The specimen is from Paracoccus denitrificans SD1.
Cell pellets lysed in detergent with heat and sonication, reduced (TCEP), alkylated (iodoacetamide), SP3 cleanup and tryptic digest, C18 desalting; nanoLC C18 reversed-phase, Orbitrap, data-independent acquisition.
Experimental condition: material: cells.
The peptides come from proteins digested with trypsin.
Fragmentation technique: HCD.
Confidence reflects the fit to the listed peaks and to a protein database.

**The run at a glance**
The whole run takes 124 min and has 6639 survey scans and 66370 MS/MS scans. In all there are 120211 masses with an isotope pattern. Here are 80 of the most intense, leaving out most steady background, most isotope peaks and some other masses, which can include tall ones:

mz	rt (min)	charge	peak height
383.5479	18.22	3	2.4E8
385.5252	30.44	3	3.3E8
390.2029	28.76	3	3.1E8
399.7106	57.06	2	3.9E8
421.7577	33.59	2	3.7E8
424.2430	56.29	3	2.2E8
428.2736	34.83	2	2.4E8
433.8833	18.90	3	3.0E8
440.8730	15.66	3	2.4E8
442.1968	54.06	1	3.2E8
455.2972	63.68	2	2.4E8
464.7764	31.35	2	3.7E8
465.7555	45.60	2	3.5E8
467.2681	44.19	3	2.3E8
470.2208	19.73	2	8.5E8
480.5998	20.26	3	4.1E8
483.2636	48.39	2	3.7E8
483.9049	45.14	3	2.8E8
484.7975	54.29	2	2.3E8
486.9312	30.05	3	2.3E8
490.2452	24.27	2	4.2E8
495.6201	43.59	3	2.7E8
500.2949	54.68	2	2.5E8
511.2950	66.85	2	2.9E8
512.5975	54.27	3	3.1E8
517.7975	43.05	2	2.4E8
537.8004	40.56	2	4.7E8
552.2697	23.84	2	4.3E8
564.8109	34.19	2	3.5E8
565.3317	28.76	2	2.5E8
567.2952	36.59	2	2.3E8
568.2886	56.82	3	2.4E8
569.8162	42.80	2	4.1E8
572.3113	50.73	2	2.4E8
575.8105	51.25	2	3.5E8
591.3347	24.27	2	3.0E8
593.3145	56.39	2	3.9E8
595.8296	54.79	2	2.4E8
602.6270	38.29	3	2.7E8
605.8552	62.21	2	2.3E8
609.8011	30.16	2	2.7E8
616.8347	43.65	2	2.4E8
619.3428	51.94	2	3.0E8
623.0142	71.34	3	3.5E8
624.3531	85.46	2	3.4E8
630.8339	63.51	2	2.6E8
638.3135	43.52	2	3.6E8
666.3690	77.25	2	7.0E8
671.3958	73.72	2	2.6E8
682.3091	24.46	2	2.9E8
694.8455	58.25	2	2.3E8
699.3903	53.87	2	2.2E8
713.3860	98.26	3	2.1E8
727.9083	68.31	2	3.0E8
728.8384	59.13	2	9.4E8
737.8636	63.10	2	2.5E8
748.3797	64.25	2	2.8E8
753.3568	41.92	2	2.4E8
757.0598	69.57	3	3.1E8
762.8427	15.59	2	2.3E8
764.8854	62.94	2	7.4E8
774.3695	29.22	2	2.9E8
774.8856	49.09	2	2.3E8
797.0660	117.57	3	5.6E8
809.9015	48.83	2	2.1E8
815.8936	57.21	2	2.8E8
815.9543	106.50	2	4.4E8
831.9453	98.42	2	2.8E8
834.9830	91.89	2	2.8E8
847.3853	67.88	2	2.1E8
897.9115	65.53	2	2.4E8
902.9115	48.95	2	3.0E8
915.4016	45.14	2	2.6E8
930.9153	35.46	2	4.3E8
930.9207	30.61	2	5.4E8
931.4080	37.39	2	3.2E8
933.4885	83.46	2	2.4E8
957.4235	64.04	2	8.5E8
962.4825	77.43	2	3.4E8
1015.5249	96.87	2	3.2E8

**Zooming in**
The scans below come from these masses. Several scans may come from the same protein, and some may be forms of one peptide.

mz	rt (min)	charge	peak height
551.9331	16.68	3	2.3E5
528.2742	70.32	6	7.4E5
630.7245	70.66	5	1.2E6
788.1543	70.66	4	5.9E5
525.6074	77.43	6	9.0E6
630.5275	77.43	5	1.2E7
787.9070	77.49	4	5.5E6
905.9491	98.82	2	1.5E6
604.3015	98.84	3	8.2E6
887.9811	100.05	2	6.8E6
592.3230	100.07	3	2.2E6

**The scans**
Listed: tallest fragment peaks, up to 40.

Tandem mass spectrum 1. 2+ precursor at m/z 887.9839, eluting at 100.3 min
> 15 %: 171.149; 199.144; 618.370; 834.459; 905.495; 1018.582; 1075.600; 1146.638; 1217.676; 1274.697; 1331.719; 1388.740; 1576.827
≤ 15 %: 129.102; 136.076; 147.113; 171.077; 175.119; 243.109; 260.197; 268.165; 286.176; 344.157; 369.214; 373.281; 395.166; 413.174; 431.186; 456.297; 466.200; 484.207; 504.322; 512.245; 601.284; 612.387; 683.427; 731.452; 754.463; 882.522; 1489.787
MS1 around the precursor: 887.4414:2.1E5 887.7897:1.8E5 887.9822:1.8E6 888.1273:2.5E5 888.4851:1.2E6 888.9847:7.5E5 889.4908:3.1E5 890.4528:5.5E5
Peak annotations: y_1-H2O = 129.102; y_1 = 147.113; a_2 = 171.149; b_2 = 199.144; internal GGGA = 243.109; y_2 = 260.197; b_3-H2O = 268.165; b_3 = 286.176; b_4-H2O = 369.214; y_3 = 373.281; y_4 = 504.322; y_5 = 618.370; y_6 = 731.452; y_7 = 834.459; y_8 = 905.495; y_9 = 1018.582; y_10 = 1075.600; y_11 = 1146.638; y_12 = 1217.676; y_13 = 1274.697; y_14 = 1331.719; y_15 = 1388.740; y_16 = 1489.787; y_17 = 1576.827
Match: VVSTGGGAAGIACLNMLLK
Match confidence: 0.90

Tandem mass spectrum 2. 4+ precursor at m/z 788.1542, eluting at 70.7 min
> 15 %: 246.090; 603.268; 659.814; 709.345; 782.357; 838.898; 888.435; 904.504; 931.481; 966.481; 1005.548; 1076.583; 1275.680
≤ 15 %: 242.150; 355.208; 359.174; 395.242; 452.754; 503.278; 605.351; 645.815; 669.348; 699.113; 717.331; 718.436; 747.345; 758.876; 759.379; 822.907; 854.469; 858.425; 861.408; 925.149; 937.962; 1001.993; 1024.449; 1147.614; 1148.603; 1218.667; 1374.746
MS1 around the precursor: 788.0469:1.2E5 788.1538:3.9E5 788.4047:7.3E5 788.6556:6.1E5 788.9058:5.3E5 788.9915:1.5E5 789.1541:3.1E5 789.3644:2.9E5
Peak annotations: b_2 = 246.090; y_3 = 355.208; b_3 = 359.174; y_7++ = 395.242; y_8++ = 452.754; y_9++ = 503.278; y_5 = 605.351; y_6 = 718.436; b_14++ = 782.357; b_15++ = 838.898; b_16++ = 888.435; y_8 = 904.504; b_17++ = 937.962; b_18++ = 966.481; b_19++ = 1001.993; y_9 = 1005.548; y_10 = 1076.583; y_11 = 1147.614; y_12 = 1218.667; y_13 = 1275.680; y_14 = 1374.746
Match: MNIPVFHDDQHGTAIVVGAAATN(deam)ALHIAHK
Match confidence: 0.98

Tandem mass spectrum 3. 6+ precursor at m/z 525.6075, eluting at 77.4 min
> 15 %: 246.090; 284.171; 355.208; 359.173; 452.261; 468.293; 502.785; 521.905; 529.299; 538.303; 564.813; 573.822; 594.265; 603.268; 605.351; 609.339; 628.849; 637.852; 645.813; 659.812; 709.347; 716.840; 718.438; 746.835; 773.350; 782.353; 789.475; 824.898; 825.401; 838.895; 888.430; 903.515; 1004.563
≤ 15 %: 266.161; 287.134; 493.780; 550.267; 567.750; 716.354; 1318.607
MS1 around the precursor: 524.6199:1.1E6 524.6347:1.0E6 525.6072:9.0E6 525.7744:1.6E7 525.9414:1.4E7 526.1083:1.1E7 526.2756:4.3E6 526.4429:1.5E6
Compared with scan 2, this peptide measures about 0.99 Da lighter. Recurring here: scan 2's b_2, b_3, b_14++, b_15++, b_16++, y_3, y_5 and y_6. Moved by the same mass, divided by the ion's charge: scan 2's y_8 to 903.515, y_8++ to 452.261, y_9 to 1004.563, y_9++ to 502.785.
Peak annotations: b_2 = 246.090; y_2-H2O = 266.161; y_2 = 284.171; internal ATN = 287.134; y_3 = 355.208; b_3 = 359.173; y_8++ = 452.261; y_4 = 468.293; y_9-H2O++ = 493.780; y_9++ = 502.785; b_14+++ = 521.905; y_10-H2O++ = 529.299; y_10++ = 538.303; y_11-H2O++ = 564.813; y_11++ = 573.822; y_5 = 605.351; y_12++ = 609.339; y_13-H2O++ = 628.849; y_13++ = 637.852; y_6 = 718.438; b_13++ = 746.835; b_14-H2O++ = 773.350; b_14++ = 782.353; y_7 = 789.475; b_15++ = 838.895; b_16++ = 888.430; y_8 = 903.515; y_9 = 1004.563
Match: MNIPVFHDDQHGTAIVVGAAATNALHIAHK
Match confidence: 0.99

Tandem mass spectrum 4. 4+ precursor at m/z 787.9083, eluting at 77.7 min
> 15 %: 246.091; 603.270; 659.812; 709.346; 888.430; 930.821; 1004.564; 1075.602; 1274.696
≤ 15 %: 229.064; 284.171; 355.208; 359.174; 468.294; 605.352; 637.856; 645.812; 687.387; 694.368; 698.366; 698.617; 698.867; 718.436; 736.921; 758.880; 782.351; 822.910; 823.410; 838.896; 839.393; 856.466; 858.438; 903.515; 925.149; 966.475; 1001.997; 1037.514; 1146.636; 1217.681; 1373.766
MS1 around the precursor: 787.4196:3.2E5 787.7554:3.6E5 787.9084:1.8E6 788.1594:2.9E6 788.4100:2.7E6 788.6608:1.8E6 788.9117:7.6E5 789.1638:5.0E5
The same neutral mass as scan 3, in a different charge state and at about the same time. Recurring here: that scan's y_2, y_3, y_4, y_5, y_6, y_8, y_9 and y_13++.
Peak annotations: b_2-NH3 = 229.064; b_2 = 246.091; y_2 = 284.171; y_3 = 355.208; b_3 = 359.174; y_4 = 468.294; y_5 = 605.352; y_13++ = 637.856; y_14++ = 687.387; y_27++++ = 698.366; y_27++++ isotope = 698.617; y_27++++ 2nd isotope = 698.867; y_6 = 718.436; y_15++ = 736.921; b_14++ = 782.351; b_15++ = 838.896; b_15++ isotope = 839.393; b_16++ = 888.430; y_8 = 903.515; y_27+++ = 930.821; b_18++ = 966.475; b_19++ = 1001.997; y_9 = 1004.564; b_20++ = 1037.514; y_10 = 1075.602; y_11 = 1146.636; y_12 = 1217.681; y_13 = 1274.696; y_14 = 1373.766
Match: MNIPVFHDDQHGTAIVVGAAATNALHIAHK
Match confidence: 0.99

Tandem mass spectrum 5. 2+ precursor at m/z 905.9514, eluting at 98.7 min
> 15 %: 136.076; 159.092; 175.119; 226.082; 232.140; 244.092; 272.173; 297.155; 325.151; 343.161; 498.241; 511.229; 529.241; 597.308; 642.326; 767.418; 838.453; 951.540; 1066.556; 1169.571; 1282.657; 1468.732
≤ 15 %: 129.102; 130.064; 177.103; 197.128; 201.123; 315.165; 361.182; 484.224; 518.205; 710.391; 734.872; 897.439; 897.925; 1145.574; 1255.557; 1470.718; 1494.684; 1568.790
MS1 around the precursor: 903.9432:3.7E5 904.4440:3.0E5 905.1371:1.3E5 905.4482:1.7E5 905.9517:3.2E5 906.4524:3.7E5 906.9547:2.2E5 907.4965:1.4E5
Peak annotations: imm W = 159.092; y_1 = 175.119; b_2-H2O = 226.082; y_2 = 232.140; b_2 = 244.092; a_3 = 315.165; b_3-H2O = 325.151; b_3 = 343.161; y_3 = 361.182; y_4 = 498.241; b_4-H2O = 511.229; internal WLCD = 518.205; b_4 = 529.241; y_5 = 597.308; b_5 = 642.326; y_6 = 710.391; y_13++ = 734.872; y_7 = 767.418; y_8 = 838.453; precursor-NH3++ = 897.439; y_9 = 951.540; y_10 = 1066.556; y_11 = 1169.571; y_12 = 1282.657; y_13 = 1468.732
Match: ENVWLCDIAGLVHEGR
Match confidence: 0.90

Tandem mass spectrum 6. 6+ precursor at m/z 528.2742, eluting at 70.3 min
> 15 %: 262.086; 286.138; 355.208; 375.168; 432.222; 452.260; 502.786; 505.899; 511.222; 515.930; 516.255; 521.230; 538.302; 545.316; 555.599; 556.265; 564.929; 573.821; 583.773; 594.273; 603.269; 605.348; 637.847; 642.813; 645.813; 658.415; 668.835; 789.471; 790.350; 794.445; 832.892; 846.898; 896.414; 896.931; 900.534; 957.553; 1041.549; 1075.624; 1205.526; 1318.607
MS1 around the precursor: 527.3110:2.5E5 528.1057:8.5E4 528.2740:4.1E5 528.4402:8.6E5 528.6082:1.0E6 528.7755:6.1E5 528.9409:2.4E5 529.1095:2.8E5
Against scan 4, the neutral mass is about 16.00 Da heavier. Shared peaks include scan 4's y_3, y_5 and y_13++. Shifted by that mass, divided by the ion's charge: that scan's b_2 to 262.086, b_3 to 375.168, b_14++ to 790.350, b_15++ to 846.898, b_16++ to 896.414.
Peak annotations: b_2 = 262.086; y_3 = 355.208; b_3 = 375.168; y_8++ = 452.260; y_9++ = 502.786; y_10++ = 538.302; b_15+++ = 564.929; y_11++ = 573.821; y_5 = 605.348; y_13++ = 637.847; y_7 = 789.471; b_14++ = 790.350; b_15++ = 846.898; b_16++ = 896.414
Match: M(ox)NIPVFHDDQHGTAIVVGAAATNALHIAHK
Match confidence: 0.90

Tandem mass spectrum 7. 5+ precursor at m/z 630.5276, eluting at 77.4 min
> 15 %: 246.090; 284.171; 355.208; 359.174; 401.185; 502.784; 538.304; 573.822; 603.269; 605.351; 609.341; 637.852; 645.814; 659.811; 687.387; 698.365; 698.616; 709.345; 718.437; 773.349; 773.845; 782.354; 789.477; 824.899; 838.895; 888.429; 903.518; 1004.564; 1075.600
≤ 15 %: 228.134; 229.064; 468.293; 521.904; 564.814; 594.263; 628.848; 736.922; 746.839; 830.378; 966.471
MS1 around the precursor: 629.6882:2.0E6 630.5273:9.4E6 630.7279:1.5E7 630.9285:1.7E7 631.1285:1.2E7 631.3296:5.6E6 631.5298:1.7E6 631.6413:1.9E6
Same neutral mass as scan 3, at another charge and at about the same time. The peaks in common include scan 3's y_7, y_8, y_9, y_9++, y_10++, y_11++, y_12++ and y_13++.
Peak annotations: internal NI = 228.134; b_2-NH3 = 229.064; b_2 = 246.090; y_2 = 284.171; y_3 = 355.208; b_3 = 359.174; y_4 = 468.293; y_9++ = 502.784; b_14+++ = 521.904; y_10++ = 538.304; y_11-H2O++ = 564.814; y_11++ = 573.822; y_5 = 605.351; y_12++ = 609.341; y_13-H2O++ = 628.848; y_13++ = 637.852; y_14++ = 687.387; y_6 = 718.437; y_15++ = 736.922; b_13++ = 746.839; b_14-H2O++ = 773.349; b_14-NH3++ = 773.845; b_14++ = 782.354; y_7 = 789.477; b_15-NH3++ = 830.378; b_15++ = 838.895; b_16++ = 888.429; y_8 = 903.518; b_18++ = 966.471; y_9 = 1004.564; y_10 = 1075.600
Match: MNIPVFHDDQHGTAIVVGAAATNALHIAHK
Match confidence: 0.99

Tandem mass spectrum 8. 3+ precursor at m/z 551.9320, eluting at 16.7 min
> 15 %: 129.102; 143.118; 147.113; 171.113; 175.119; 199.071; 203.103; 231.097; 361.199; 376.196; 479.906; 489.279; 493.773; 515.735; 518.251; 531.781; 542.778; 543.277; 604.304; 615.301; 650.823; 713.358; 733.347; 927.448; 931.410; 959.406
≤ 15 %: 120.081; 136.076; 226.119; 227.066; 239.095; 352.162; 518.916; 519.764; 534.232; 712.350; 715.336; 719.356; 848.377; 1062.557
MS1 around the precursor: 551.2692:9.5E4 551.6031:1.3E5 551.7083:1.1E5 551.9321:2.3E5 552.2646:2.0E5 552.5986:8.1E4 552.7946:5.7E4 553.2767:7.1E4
Peak annotations: y_1-H2O = 129.102; imm Y = 136.076; y_1 = 147.113; a_2 = 203.103; b_2 = 231.097; y_13+++ = 518.251; y_9++ = 531.781; y_12++ = 712.350; y_9 = 1062.557
Match: TEEMTPQKAEYAQK
Match confidence: 0.45

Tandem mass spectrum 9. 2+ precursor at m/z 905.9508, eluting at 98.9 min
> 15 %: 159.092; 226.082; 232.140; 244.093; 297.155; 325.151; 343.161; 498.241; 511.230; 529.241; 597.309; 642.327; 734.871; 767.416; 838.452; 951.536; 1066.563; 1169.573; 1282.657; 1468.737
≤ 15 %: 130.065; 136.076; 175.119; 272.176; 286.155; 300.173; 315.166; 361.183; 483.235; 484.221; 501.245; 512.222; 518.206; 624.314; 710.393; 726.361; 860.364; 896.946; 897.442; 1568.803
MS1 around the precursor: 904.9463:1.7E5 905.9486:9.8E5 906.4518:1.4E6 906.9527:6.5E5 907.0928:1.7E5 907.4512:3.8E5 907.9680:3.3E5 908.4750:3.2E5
Same precursor as scan 5 and at about the same time. The peaks in common include that scan's y_7, y_8, y_9, y_10, y_11, y_12, y_13 and y_13++.
Peak annotations: imm W = 159.092; y_1 = 175.119; b_2-H2O = 226.082; y_2 = 232.140; b_2 = 244.093; internal WL-CO = 272.176; internal VW = 286.155; internal WL = 300.173; a_3 = 315.166; b_3-H2O = 325.151; b_3 = 343.161; y_3 = 361.183; y_4 = 498.241; a_4 = 501.245; b_4-H2O = 511.230; internal WLCD = 518.206; b_4 = 529.241; y_5 = 597.309; b_5-H2O = 624.314; b_5 = 642.327; y_6 = 710.393; y_13-NH3++ = 726.361; y_13++ = 734.871; y_7 = 767.416; y_8 = 838.452; b_7 = 860.364; precursor-H2O++ = 896.946; precursor-NH3++ = 897.442; y_9 = 951.536; y_10 = 1066.563; y_11 = 1169.573; y_12 = 1282.657; y_13 = 1468.737
Match: ENVWLCDIAGLVHEGR
Match confidence: 0.90

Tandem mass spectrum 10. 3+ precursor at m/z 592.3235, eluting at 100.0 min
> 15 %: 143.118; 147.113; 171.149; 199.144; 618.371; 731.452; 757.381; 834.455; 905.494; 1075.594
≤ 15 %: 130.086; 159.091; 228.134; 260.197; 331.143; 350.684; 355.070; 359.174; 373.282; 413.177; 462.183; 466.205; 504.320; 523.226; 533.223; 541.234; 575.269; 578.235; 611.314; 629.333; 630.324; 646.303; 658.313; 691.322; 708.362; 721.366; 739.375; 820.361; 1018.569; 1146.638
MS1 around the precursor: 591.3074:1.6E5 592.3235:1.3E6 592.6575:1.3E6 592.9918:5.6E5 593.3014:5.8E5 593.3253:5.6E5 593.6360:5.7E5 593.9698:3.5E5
Same neutral mass as scan 1, in a different charge state and at about the same time. Recurring here: scan 1's y_4, y_5, y_6, y_7, y_8, y_9, y_10 and y_11.
Peak annotations: y_1-NH3 = 130.086; y_1 = 147.113; a_2 = 171.149; b_2 = 199.144; internal LN = 228.134; y_2 = 260.197; internal CLN = 331.143; internal LNM = 359.174; y_3 = 373.282; internal CLNM = 462.183; y_4 = 504.320; b_8-H2O = 611.314; y_5 = 618.371; b_8 = 629.333; y_6 = 731.452; b_10-H2O = 739.375; b_10 = 757.381; y_7 = 834.455; y_8 = 905.494; y_9 = 1018.569; y_10 = 1075.594; y_11 = 1146.638
Match: VVSTGGGAAGIACLNMLLK
Match confidence: 0.90

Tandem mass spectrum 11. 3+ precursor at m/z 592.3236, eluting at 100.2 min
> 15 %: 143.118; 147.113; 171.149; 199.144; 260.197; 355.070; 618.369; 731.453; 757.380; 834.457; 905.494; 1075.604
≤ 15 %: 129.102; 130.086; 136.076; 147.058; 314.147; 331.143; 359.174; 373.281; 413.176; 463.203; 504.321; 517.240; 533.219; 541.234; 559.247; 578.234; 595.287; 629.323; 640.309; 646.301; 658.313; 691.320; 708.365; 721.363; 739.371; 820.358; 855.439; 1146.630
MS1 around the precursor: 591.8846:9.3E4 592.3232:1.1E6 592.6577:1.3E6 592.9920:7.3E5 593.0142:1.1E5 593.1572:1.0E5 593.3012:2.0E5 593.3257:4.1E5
The same precursor as scan 10 and at about the same time. The peaks in common include that scan's y_3, y_4, y_5, y_6, y_7, y_8, y_10 and y_11.
Peak annotations: y_1-H2O = 129.102; y_1-NH3 = 130.086; y_1 = 147.113; a_2 = 171.149; b_2 = 199.144; y_2 = 260.197; internal CLN = 331.143; internal LNM = 359.174; y_3 = 373.281; y_4 = 504.321; y_5 = 618.369; b_8 = 629.323; y_6 = 731.453; b_10-H2O = 739.371; b_10 = 757.380; y_7 = 834.457; y_8 = 905.494; y_10 = 1075.604; y_11 = 1146.630
Match: VVSTGGGAAGIACLNMLLK
Match confidence: 0.90

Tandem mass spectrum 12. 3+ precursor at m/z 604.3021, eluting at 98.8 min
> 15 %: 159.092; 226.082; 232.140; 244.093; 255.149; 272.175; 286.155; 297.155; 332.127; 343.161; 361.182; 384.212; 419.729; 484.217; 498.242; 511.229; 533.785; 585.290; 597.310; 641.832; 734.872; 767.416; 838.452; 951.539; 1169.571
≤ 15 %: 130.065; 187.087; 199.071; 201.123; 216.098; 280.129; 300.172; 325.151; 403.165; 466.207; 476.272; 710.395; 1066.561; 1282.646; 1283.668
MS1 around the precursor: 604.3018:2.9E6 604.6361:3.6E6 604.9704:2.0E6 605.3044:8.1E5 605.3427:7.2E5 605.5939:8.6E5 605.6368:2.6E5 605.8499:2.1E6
Same neutral mass as scan 9, in a different charge state and at about the same time. Recurring here: that scan's y_6, y_7, y_8, y_9, y_10, y_11, y_12 and y_13++.
Peak annotations: imm W = 159.092; a_2 = 216.098; b_2-H2O = 226.082; y_2 = 232.140; b_2 = 244.093; internal WL-CO = 272.175; internal VW = 286.155; internal WL = 300.172; b_3-H2O = 325.151; internal LCD = 332.127; b_3 = 343.161; y_3 = 361.182; y_7++ = 384.212; internal CDIA = 403.165; y_8++ = 419.729; y_9++ = 476.272; y_4 = 498.242; b_4-H2O = 511.229; y_10++ = 533.785; y_11++ = 585.290; y_5 = 597.310; y_12++ = 641.832; y_6 = 710.395; y_13++ = 734.872; y_7 = 767.416; y_8 = 838.452; y_9 = 951.539; y_10 = 1066.561; y_11 = 1169.571; y_12 = 1282.646
Match: ENVWLCDIAGLVHEGR
Match confidence: 0.90

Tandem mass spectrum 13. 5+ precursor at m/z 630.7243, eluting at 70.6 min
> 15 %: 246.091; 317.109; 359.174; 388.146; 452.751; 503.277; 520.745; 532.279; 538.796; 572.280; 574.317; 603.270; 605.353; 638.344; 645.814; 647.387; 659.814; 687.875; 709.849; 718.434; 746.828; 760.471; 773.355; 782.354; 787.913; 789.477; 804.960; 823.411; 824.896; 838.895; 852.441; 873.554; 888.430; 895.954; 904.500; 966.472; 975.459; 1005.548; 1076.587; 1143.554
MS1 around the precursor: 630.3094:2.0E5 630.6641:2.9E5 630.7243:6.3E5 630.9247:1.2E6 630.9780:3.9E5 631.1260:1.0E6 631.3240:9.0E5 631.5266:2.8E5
The same neutral mass as scan 2, in a different charge state and at about the same time. Recurring here: scan 2's b_18++, y_5, y_6, y_8, y_8++, y_9, y_9++ and y_10.
Peak annotations: b_2 = 246.091; b_3 = 359.174; y_8++ = 452.751; y_9++ = 503.277; y_10++ = 538.796; y_11++ = 574.317; y_5 = 605.353; y_13++ = 638.344; y_14++ = 687.875; y_6 = 718.434; b_14-H2O++ = 773.355; b_14++ = 782.354; y_7 = 789.477; b_15++ = 838.895; b_16++ = 888.430; y_8 = 904.500; b_18++ = 966.472; y_9 = 1005.548; y_10 = 1076.587
Match: MNIPVFHDDQHGTAIVVGAAATN(deam)ALHIAHK
Match confidence: 0.98

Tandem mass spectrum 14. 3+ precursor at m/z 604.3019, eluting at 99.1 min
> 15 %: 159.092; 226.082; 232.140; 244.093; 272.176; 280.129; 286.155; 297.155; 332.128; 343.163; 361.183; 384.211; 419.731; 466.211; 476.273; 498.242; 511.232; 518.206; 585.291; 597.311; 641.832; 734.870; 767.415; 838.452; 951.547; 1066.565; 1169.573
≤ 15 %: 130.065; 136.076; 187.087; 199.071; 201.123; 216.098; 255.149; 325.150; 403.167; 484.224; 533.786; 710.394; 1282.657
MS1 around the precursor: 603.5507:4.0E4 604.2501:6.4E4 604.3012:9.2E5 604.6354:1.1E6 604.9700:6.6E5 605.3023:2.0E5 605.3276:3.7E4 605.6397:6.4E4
The same precursor as scan 12 and at about the same time. Shared peaks include that scan's y_9++, y_10, y_10++, y_11, y_11++, y_12, y_12++ and y_13++.
Peak annotations: imm W = 159.092; a_2 = 216.098; b_2-H2O = 226.082; y_2 = 232.140; b_2 = 244.093; internal VW = 286.155; b_3-H2O = 325.150; internal LCD = 332.128; b_3 = 343.163; y_3 = 361.183; y_7++ = 384.211; internal CDIA = 403.167; y_8++ = 419.731; y_9++ = 476.273; y_4 = 498.242; b_4-H2O = 511.232; internal WLCD = 518.206; y_10++ = 533.786; y_11++ = 585.291; y_5 = 597.311; y_12++ = 641.832; y_6 = 710.394; y_13++ = 734.870; y_7 = 767.415; y_8 = 838.452; y_10 = 1066.565; y_11 = 1169.573; y_12 = 1282.657
Match: ENVWLCDIAGLVHEGR
Match confidence: 0.90

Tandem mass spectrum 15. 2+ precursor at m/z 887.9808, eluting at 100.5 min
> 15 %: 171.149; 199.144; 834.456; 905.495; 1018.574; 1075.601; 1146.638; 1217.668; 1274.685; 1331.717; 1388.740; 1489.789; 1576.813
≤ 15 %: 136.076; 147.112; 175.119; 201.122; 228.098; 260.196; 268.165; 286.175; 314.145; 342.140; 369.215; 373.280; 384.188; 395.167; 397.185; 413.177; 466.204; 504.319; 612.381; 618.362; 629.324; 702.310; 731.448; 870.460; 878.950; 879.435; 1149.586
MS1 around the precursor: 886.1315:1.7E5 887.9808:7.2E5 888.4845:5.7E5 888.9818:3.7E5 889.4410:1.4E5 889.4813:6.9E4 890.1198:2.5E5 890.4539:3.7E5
The same neutral mass as scan 10, in a different charge state and at about the same time. Recurring here: scan 10's y_4, y_5, y_6, y_7, y_8, y_9, y_10 and y_11.
Peak annotations: y_1 = 147.112; a_2 = 171.149; b_2 = 199.144; y_2 = 260.196; b_3-H2O = 268.165; b_3 = 286.175; b_4-H2O = 369.215; y_3 = 373.280; y_4 = 504.319; y_5 = 618.362; b_8 = 629.324; y_6 = 731.448; y_7 = 834.456; b_11 = 870.460; y_8 = 905.495; y_9 = 1018.574; y_10 = 1075.601; y_11 = 1146.638; y_12 = 1217.668; y_13 = 1274.685; y_14 = 1331.717; y_15 = 1388.740; y_16 = 1489.789; y_17 = 1576.813
Match: VVSTGGGAAGIACLNMLLK
Match confidence: 0.90

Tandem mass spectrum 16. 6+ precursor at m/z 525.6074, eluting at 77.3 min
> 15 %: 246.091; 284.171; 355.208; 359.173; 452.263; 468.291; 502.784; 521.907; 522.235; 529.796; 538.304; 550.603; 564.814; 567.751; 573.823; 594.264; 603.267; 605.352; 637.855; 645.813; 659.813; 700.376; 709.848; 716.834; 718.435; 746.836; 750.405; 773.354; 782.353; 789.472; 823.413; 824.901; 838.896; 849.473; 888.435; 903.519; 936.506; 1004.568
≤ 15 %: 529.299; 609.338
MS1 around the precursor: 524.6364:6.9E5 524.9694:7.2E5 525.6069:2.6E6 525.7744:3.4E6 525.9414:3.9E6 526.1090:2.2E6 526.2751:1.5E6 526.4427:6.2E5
The same precursor as scan 3 and at about the same time. Recurring here: that scan's y_8, y_8++, y_9, y_9++, y_10++, y_11++, y_12++ and y_13++.
Peak annotations: b_2 = 246.091; y_2 = 284.171; y_3 = 355.208; b_3 = 359.173; y_8++ = 452.263; y_4 = 468.291; y_9++ = 502.784; b_14+++ = 521.907; y_10-H2O++ = 529.299; y_10-NH3++ = 529.796; y_10++ = 538.304; y_11-H2O++ = 564.814; y_11++ = 573.823; y_5 = 605.352; y_12++ = 609.338; y_13++ = 637.855; y_6 = 718.435; b_13++ = 746.836; b_14-H2O++ = 773.354; b_14++ = 782.353; y_7 = 789.472; b_15++ = 838.896; b_16++ = 888.435; y_8 = 903.519; y_9 = 1004.568
Match: MNIPVFHDDQHGTAIVVGAAATNALHIAHK
Match confidence: 0.99

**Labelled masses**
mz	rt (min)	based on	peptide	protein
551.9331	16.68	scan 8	TEEMTPQKAEYAQK (only a guess)	Malate dehydrogenase (Oxaloacetate-decarboxylating) (NADP(+))., Phosphate acetyltransferase (A1B472), if the peptide is right
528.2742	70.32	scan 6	M(ox)NIPVFHDDQHGTAIVVGAAATNALHIAHK	Malate dehydrogenase (Oxaloacetate-decarboxylating) (NADP(+))., Phosphate acetyltransferase (A1B472)
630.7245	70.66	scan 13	MNIPVFHDDQHGTAIVVGAAATN(deam)ALHIAHK	Malate dehydrogenase (Oxaloacetate-decarboxylating) (NADP(+))., Phosphate acetyltransferase (A1B472)
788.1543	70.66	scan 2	MNIPVFHDDQHGTAIVVGAAATN(deam)ALHIAHK	Malate dehydrogenase (Oxaloacetate-decarboxylating) (NADP(+))., Phosphate acetyltransferase (A1B472)
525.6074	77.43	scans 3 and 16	MNIPVFHDDQHGTAIVVGAAATNALHIAHK	Malate dehydrogenase (Oxaloacetate-decarboxylating) (NADP(+))., Phosphate acetyltransferase (A1B472)
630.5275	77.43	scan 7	MNIPVFHDDQHGTAIVVGAAATNALHIAHK	Malate dehydrogenase (Oxaloacetate-decarboxylating) (NADP(+))., Phosphate acetyltransferase (A1B472)
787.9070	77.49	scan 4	MNIPVFHDDQHGTAIVVGAAATNALHIAHK	Malate dehydrogenase (Oxaloacetate-decarboxylating) (NADP(+))., Phosphate acetyltransferase (A1B472)
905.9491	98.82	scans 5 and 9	ENVWLCDIAGLVHEGR	Malate dehydrogenase (Oxaloacetate-decarboxylating) (NADP(+))., Phosphate acetyltransferase (A1B472)
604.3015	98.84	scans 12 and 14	ENVWLCDIAGLVHEGR	Malate dehydrogenase (Oxaloacetate-decarboxylating) (NADP(+))., Phosphate acetyltransferase (A1B472)
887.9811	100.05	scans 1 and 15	VVSTGGGAAGIACLNMLLK	Malate dehydrogenase (Oxaloacetate-decarboxylating) (NADP(+))., Phosphate acetyltransferase (A1B472)
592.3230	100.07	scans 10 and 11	VVSTGGGAAGIACLNMLLK	Malate dehydrogenase (Oxaloacetate-decarboxylating) (NADP(+))., Phosphate acetyltransferase (A1B472)

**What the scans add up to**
- Scans 1, 2, 3, 4, 5, 6, 7, 9, 10, 11, 12, 13, 14, 15 and 16: 3 peptides of Malate dehydrogenase (Oxaloacetate-decarboxylating) (NADP(+))., Phosphate acetyltransferase (Pden_2224, A1B472). These scans cover residues 158-187, 194-212 and 218-233 of its 759 residues. Scan 8 may belong here too.